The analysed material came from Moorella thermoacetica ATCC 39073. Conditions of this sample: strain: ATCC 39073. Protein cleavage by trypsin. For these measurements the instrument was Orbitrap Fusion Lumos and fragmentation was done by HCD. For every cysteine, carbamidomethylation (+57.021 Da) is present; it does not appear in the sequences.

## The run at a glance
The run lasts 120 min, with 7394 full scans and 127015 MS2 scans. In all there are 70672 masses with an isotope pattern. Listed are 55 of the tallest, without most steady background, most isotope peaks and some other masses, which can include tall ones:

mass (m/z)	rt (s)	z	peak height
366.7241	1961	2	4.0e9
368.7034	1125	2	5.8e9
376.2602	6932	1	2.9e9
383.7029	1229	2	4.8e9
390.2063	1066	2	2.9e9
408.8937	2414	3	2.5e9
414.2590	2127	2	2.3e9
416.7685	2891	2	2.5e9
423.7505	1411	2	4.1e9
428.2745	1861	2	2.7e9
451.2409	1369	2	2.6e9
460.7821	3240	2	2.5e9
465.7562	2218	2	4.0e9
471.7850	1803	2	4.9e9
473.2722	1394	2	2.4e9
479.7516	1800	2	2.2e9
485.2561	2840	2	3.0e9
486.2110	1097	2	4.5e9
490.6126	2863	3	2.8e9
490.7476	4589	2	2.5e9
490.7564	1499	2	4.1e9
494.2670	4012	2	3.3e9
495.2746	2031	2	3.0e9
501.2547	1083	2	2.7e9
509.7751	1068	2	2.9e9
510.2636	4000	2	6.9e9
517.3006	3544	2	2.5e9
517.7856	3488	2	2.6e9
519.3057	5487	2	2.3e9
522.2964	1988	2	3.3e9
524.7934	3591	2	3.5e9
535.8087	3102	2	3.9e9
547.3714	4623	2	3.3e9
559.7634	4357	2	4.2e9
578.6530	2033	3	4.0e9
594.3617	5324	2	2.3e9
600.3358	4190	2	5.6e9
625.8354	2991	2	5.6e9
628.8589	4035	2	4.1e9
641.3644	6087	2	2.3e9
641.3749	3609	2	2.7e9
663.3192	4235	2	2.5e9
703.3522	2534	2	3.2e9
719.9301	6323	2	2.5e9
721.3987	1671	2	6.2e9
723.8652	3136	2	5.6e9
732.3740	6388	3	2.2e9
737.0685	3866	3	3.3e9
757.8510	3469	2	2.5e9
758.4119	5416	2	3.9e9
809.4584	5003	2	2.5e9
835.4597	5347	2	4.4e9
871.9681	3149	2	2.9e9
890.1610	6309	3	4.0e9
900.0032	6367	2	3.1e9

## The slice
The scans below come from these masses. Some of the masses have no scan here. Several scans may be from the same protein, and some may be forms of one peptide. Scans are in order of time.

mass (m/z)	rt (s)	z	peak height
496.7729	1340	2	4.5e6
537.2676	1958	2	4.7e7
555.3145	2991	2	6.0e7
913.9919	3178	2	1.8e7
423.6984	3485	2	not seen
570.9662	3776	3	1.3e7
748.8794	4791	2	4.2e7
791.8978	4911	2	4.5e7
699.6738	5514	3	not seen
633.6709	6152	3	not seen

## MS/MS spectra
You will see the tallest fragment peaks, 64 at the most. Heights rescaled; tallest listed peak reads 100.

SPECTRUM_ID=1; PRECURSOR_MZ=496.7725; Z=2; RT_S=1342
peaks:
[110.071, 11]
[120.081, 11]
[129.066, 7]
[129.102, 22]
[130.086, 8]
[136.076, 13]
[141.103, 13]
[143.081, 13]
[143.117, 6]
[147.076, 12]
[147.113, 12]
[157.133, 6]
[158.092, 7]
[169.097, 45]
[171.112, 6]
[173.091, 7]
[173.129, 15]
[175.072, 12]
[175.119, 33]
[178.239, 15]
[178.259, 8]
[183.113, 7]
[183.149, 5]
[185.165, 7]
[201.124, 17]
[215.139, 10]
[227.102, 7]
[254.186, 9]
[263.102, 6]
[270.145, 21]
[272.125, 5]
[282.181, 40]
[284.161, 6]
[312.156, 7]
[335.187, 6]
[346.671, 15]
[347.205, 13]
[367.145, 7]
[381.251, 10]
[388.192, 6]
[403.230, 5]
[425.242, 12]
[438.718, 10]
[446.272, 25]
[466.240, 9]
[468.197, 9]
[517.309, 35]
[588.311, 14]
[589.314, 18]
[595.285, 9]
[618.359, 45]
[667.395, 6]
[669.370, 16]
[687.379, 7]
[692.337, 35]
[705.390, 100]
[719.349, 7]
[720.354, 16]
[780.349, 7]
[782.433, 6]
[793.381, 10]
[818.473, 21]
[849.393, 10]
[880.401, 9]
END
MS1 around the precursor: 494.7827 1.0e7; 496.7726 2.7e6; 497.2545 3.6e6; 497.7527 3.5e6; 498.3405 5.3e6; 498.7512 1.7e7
Suggested sequence: SSLSTAVATR 99%
Peak identities:
705.390: y7
618.359: y6
517.309: y5
175.119: y1
446.272: y4
818.473: y8
270.145: b3-H2O
347.205: y3
175.072: b2
147.076: a2
687.379: y7-H2O
158.092: y1-NH3

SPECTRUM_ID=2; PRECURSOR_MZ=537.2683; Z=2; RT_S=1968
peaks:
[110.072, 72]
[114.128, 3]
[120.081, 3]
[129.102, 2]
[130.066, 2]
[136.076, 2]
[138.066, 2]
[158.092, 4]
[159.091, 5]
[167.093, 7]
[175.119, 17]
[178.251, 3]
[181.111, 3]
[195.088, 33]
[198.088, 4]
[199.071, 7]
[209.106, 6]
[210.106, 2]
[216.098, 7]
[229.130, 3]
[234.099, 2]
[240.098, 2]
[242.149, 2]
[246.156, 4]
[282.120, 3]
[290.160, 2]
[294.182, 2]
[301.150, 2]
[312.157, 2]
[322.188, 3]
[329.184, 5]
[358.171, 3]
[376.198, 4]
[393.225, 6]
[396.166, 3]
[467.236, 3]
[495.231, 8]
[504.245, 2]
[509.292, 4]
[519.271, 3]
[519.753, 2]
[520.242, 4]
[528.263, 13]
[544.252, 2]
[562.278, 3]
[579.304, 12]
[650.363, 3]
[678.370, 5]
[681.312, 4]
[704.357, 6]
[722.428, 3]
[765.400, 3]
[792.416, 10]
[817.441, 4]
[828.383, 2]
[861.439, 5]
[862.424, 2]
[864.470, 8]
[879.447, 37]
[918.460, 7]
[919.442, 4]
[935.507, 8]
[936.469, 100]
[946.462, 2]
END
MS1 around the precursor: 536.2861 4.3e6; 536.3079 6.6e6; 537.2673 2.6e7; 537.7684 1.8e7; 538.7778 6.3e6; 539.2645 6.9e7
Suggested sequence: HGSNVWFAR 99%
Peak identities:
936.469: y8
110.072: immonium H
879.447: y7
195.088: b2
175.119: y1
528.263: prec-H2O^2
579.304: y4
792.416: y6
495.231: b5
167.093: a2
918.460: y8-H2O
393.225: y3
861.439: y7-H2O
678.370: y5
159.091: immonium W
246.156: y2
919.442: y8-NH3
376.198: y3-NH3
681.312: b6
158.092: y1-NH3
467.236: a5
562.278: y4-NH3
358.171: int. GSNV
229.130: y2-NH3
396.166: b4
120.081: immonium F
282.120: b3
828.383: b7
862.424: y7-NH3
301.150: int. SNV

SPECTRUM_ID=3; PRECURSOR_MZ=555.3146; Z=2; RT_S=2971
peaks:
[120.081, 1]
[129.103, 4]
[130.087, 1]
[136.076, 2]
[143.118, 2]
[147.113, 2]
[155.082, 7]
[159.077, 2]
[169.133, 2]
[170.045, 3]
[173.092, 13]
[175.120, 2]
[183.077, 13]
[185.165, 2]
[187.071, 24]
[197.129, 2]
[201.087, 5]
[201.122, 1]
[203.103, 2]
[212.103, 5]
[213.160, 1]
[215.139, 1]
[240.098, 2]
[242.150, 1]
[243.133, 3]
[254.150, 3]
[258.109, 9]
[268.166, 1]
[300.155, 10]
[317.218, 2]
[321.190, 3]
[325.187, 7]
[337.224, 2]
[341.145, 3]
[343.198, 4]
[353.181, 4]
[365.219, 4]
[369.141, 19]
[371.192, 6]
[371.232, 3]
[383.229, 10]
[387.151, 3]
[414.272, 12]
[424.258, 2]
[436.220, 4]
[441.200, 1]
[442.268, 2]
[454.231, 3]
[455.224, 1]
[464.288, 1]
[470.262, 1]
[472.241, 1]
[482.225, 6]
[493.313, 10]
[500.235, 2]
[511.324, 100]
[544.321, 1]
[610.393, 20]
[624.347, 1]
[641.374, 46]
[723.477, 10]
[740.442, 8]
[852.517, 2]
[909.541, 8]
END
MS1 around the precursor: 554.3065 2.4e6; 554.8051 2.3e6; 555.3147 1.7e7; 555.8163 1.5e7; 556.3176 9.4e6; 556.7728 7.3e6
Suggested sequence: EAGELVPPGLK 99%
Peak identities:
511.324: y5
187.071: int. GE
610.393: y6
369.141: b4-H2O
173.092: a2
183.077: b2-H2O
414.272: y4
300.155: int. GEL
723.477: y7
258.109: b3
909.541: y9
155.082: int. PG
371.192: int. AGEL
482.225: b5-H2O
201.087: b2
365.219: int. PPGL
129.103: y1-H2O
387.151: b4
243.133: int. EL
197.129: int. VP
317.218: y3
185.165: int. LV-CO
852.517: y8
500.235: b5
159.077: int. GE-CO
147.113: y1
240.098: b3-H2O
169.133: int. VP-CO
268.166: int. PGL
472.241: a5
215.139: int. EL-CO
213.160: int. LV
130.087: y1-NH3

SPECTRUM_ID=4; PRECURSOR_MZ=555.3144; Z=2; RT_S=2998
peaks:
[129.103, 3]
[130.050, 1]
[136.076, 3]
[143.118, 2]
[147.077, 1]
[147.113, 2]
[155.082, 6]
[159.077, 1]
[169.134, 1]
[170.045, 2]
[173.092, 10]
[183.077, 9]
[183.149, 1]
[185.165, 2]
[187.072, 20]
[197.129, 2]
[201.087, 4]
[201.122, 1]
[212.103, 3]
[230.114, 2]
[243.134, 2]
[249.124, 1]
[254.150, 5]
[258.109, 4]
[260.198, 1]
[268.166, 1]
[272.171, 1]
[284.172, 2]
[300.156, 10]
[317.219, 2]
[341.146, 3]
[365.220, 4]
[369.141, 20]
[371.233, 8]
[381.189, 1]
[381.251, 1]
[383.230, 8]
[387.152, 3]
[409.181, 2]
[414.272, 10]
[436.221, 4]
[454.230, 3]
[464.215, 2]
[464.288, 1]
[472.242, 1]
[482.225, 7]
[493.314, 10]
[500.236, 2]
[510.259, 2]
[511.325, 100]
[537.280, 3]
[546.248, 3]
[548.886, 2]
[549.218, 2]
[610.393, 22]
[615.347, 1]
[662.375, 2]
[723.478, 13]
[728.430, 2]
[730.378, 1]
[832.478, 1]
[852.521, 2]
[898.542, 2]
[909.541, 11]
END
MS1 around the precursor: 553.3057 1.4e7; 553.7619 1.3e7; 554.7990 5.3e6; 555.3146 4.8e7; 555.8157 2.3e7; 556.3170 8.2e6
Same precursor as scan 3 and at about the same time. Recurring here: scan 3's y1, y3, y4, y5, y6, y7, y8 and y9.
Suggested sequence: EAGELVPPGLK 99%
Peak identities:
511.325: y5
610.393: y6
187.072: int. GE
369.141: b4-H2O
723.478: y7
909.541: y9
414.272: y4
300.156: int. GEL
173.092: a2
183.077: b2-H2O
482.225: b5-H2O
155.082: int. PG
258.109: b3
365.220: int. PPGL
201.087: b2
387.152: b4
129.103: y1-H2O
852.521: y8
243.134: int. EL
147.113: y1
500.236: b5
197.129: int. VP
317.219: y3
230.114: a3
159.077: int. GE-CO
472.242: a5
260.198: y2
268.166: int. PGL
169.134: int. VP-CO

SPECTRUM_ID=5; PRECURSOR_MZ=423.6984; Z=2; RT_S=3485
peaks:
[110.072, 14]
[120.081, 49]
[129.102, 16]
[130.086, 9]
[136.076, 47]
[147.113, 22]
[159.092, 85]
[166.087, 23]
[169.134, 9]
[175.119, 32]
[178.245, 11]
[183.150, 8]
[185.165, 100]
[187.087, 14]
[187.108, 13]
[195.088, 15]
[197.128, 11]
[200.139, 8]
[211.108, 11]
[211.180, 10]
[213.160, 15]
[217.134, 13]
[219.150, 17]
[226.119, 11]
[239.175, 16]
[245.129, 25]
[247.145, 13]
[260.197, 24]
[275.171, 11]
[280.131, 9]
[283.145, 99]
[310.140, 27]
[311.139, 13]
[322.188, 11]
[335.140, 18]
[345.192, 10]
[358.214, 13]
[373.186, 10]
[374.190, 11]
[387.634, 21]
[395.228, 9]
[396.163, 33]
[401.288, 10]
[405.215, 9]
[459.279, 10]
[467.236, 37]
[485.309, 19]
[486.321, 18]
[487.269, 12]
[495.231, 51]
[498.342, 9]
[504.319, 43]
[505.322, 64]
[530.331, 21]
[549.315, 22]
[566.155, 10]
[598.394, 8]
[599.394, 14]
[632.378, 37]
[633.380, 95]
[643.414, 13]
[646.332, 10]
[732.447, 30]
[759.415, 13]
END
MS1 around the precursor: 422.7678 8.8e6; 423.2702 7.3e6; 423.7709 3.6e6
Suggested sequence: HGSNVWF 40%
Peak identities:
159.092: immonium W
495.231: b5
120.081: immonium F
467.236: a5
396.163: b4
166.087: y1
195.088: b2
110.072: immonium H

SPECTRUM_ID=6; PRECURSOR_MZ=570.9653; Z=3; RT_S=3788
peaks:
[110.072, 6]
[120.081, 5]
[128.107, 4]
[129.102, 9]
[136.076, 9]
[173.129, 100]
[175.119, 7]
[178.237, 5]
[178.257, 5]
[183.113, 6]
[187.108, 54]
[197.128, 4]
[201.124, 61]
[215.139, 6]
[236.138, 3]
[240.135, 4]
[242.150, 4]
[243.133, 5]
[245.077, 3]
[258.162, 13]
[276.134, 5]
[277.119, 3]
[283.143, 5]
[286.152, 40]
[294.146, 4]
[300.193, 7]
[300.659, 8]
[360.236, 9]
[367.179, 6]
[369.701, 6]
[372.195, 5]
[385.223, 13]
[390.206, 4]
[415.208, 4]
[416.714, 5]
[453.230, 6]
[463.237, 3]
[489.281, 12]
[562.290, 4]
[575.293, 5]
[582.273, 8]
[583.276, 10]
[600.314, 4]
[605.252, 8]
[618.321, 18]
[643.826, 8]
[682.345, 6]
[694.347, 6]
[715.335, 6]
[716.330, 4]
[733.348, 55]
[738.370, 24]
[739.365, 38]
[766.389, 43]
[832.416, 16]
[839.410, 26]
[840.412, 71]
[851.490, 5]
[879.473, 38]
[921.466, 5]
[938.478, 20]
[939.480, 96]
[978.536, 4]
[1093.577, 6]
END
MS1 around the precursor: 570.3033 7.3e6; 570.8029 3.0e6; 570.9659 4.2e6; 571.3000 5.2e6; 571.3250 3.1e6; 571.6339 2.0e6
Suggested sequence: [-17.0265]-QVLTHGFLVDEEGRK 99%
Peak identities:
733.348: y6
766.389: b7
879.473: b8
618.321: y5
832.416: y7
489.281: y4
360.236: y3
129.102: y1-H2O
643.826: y11^2
300.659: y5-H2O^2
367.179: y6^2
110.072: immonium H
1093.577: b10
183.113: a2
694.347: y12^2
715.335: y6-H2O
120.081: immonium F
575.293: y10^2
416.714: y7^2
600.314: y5-H2O
562.290: b5
978.536: b9
716.330: y6-NH3
463.237: y12^3
236.138: y4-H2O^2
Probable second peptide in the scan: TVVTGVEMFR, charge 2, m/z 569.80; its peaks: y1 175.119, b2 201.124, b3 300.193, y3 453.230, y4 582.273, y7 839.410, y8 938.478

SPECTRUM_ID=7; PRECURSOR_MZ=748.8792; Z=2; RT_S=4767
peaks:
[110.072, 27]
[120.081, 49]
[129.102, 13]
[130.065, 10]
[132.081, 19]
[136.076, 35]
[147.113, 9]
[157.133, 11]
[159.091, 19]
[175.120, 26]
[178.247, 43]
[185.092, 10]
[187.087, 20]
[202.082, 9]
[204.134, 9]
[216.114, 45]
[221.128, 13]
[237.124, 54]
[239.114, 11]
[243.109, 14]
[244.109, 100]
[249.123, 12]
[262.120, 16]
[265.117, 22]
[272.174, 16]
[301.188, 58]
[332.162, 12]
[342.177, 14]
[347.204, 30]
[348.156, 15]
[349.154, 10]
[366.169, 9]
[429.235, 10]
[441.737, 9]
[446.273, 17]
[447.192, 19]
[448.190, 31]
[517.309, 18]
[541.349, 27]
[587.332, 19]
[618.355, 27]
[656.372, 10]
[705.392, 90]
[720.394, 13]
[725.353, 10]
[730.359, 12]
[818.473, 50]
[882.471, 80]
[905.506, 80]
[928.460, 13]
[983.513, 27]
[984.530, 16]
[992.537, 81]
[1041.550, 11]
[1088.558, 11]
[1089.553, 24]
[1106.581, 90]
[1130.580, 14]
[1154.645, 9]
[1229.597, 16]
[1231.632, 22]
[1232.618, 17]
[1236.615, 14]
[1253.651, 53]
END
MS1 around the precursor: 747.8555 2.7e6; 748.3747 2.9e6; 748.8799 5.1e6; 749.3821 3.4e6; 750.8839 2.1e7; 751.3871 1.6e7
Compared with scan 1, this peptide measures about 504.21 Da heavier. Shared peaks include scan 1's y1, y3, y4, y5, y6, y7 and y8.
Suggested sequence: GWFNSSLSTAVATR 99%
Peak identities:
244.109: b2
1106.581: y11
705.392: y7
992.537: y10
905.506: y9
1253.651: y12
818.473: y8
120.081: immonium F
216.114: a2
347.204: y3
618.355: y6
175.120: y1
1089.553: y11-NH3
159.091: immonium W
517.309: y5
446.273: y4
262.120: int. FN
1236.615: y12-NH3
202.082: int. NS
Probable second peptide in the scan: TYTFTPEDVGLPR, charge 2, m/z 748.38; its peaks: b2 265.117, y2 272.174, b3 366.169, y5 541.349, y6 656.372, y8 882.471, y9 983.513, y10 1130.580, y11 1231.632

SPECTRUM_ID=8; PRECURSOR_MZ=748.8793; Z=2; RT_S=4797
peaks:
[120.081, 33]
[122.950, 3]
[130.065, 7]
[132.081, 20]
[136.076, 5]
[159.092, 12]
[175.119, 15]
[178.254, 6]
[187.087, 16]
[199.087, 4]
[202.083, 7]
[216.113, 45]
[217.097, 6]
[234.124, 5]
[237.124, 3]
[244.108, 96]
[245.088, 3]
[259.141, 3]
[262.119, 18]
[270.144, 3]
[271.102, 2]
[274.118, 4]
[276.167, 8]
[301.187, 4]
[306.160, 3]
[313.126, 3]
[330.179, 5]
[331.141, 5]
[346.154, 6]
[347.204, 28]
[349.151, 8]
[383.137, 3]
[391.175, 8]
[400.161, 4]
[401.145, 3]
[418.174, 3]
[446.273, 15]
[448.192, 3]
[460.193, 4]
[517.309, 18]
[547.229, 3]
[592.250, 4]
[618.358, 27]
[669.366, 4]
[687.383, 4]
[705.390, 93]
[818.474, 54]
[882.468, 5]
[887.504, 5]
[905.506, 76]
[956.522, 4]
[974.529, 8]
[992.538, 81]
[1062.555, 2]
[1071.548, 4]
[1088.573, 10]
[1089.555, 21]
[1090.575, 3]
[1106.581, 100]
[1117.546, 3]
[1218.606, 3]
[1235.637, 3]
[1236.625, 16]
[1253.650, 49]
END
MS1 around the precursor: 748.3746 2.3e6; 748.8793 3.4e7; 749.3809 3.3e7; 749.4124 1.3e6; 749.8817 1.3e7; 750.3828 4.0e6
The same precursor as scan 7. Recurring here: that scan's y5, y6, y7, y8, y9, y10, y11 and y12.
Suggested sequence: GWFNSSLSTAVATR 99%
Peak identities:
1106.581: y11
244.108: b2
705.390: y7
992.538: y10
905.506: y9
818.474: y8
1253.650: y12
216.113: a2
120.081: immonium F
347.204: y3
618.358: y6
1089.555: y11-NH3
262.119: int. FN
517.309: y5
1236.625: y12-NH3
446.273: y4
175.119: y1
159.092: immonium W
1088.573: y11-H2O
974.529: y10-H2O
276.167: y2
391.175: b3
349.151: int. FNS
202.083: int. NS
331.141: int. FNS-H2O
234.124: int. FN-CO
330.179: y3-NH3
592.250: b5
687.383: y7-H2O
1235.637: y12-H2O
259.141: y2-NH3

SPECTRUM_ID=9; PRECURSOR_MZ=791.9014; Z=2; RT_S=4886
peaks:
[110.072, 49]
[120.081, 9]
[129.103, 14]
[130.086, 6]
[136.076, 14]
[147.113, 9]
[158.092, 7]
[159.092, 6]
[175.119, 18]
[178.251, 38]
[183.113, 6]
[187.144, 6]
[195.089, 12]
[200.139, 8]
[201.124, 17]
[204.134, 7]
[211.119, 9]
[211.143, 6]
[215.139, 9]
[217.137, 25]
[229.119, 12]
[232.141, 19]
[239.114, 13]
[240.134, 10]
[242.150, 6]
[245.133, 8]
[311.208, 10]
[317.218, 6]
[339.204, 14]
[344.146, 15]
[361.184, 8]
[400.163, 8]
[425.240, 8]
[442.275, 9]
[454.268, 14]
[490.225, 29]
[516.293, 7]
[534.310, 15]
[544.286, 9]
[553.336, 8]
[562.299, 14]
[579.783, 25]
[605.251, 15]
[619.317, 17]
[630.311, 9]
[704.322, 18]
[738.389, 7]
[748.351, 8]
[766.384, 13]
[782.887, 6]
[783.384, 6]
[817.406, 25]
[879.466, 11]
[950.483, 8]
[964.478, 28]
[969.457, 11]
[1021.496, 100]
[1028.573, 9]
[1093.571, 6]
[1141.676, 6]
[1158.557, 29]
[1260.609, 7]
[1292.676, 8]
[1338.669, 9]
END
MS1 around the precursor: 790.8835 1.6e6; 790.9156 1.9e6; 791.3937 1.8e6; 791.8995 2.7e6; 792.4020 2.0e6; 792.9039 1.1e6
Compared with scan 6, the neutral mass is about 128.09 Da lighter. Shared peaks include scan 6's b5, b7, b8 and b10. Shifted by that mass, divided by the ion's charge: scan 6's y5 to 490.225 (y4 here), y6 to 605.251 (y5 here), y7 to 704.322 (y6 here), y11^2 to 579.783 (y10^2 here), y12^2 to 630.311 (y11^2 here).
Suggested sequence: [-17.0265]-QVLTHGFLVDEEGR 99%
Peak identities:
1021.496: y9
110.072: immonium H
490.225: y4
1158.557: y10
964.478: y8
817.406: y7
579.783: y10^2
232.141: y2
704.322: y6
175.119: y1
619.317: b6
605.251: y5
344.146: int. VDE
562.299: b5
766.384: b7
239.114: int. TH
195.089: int. HG
879.466: b8
544.286: b5-H2O
211.119: int. TH-CO
120.081: immonium F
630.311: y11^2
215.139: int. LT
361.184: y3
425.240: b4
158.092: y1-NH3
1093.571: b10
187.144: int. LT-CO
183.113: a2
783.384: prec-NH3^2
782.887: prec-H2O^2

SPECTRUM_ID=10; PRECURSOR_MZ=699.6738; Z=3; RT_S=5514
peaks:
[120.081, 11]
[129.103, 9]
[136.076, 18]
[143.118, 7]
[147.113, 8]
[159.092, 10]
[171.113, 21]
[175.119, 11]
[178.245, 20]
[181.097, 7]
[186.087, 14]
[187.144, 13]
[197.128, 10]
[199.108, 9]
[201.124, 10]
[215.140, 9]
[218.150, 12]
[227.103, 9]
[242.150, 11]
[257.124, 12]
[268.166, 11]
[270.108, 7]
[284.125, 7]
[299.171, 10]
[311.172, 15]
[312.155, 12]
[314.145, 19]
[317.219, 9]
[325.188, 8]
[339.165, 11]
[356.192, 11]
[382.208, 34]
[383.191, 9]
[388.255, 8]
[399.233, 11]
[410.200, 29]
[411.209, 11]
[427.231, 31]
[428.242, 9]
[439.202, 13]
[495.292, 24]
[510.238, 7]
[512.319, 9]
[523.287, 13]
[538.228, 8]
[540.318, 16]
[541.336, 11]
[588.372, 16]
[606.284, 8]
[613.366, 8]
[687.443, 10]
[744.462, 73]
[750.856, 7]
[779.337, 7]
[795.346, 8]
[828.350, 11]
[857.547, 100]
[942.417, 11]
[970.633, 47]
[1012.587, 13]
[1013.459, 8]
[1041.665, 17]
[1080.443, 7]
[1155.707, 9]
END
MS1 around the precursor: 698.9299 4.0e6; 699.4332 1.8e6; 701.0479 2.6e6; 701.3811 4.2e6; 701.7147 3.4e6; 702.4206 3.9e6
Suggested sequence: PELAWPADLYLEGSDQHR 30%
Peak identities:
136.076: immonium Y
828.350: y7
175.119: y1
159.092: immonium W
227.103: b2
199.108: a2
538.228: y4-NH3
750.856: y13^2

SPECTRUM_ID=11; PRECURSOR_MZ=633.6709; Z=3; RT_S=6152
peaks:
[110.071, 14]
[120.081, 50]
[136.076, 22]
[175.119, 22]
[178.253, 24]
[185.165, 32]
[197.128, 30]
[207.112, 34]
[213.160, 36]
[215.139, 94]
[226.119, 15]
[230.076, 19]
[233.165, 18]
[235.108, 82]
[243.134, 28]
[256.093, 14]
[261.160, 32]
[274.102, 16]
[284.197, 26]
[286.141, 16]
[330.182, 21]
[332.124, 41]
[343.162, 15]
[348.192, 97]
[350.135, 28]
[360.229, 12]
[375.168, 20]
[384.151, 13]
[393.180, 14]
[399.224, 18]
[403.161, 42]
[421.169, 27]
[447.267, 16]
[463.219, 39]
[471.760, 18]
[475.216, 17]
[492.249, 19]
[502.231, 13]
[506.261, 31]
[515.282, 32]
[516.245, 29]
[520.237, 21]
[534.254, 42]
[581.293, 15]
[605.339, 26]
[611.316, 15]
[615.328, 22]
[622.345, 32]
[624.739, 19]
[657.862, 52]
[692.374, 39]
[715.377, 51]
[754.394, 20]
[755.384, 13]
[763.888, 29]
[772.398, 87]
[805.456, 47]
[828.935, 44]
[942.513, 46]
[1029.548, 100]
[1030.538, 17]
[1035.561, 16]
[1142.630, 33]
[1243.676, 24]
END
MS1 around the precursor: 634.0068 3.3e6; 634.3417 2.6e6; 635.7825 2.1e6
Suggested sequence: EIINDATISHLQELFR 99%
Peak identities:
1029.548: y8
215.139: a2
772.398: y13^2
657.862: y11^2
715.377: y12^2
120.081: immonium F
805.456: y6
942.513: y7
828.935: y14^2
692.374: y5
1142.630: y9
515.282: y8^2
622.345: y10^2
261.160: int. LF
763.888: y13-NH3^2
243.134: b2
1243.676: y10
175.119: y1
230.076: int. ND
233.165: int. LF-CO
471.760: y7^2
343.162: int. IND
110.071: immonium H

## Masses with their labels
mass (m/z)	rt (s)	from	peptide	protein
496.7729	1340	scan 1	SSLSTAVATR	ileS
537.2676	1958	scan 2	HGSNVWFAR	ileS
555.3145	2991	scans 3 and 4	EAGELVPPGLK	ileS
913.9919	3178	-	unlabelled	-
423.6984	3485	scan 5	HGSNVWF (only a guess)	ileS, if the peptide is right
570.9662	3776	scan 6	[-17.0265]-QVLTHGFLVDEEGRK	ileS
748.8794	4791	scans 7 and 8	GWFNSSLSTAVATR	ileS
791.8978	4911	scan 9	[-17.0265]-QVLTHGFLVDEEGR	ileS
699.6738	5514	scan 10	PELAWPADLYLEGSDQHR (only a guess)	ileS, if the peptide is right
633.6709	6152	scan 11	EIINDATISHLQELFR	ileS

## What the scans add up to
- Scans 1, 2, 3, 4, 6, 7, 8, 9 and 11: 7 peptides of Isoleucine--tRNA ligase (ileS, Q2RK59). These scans cover residues 474-489, 491-510, 562-575 and 582-596 of its 930 residues. Scans 5 and 10 may belong here too.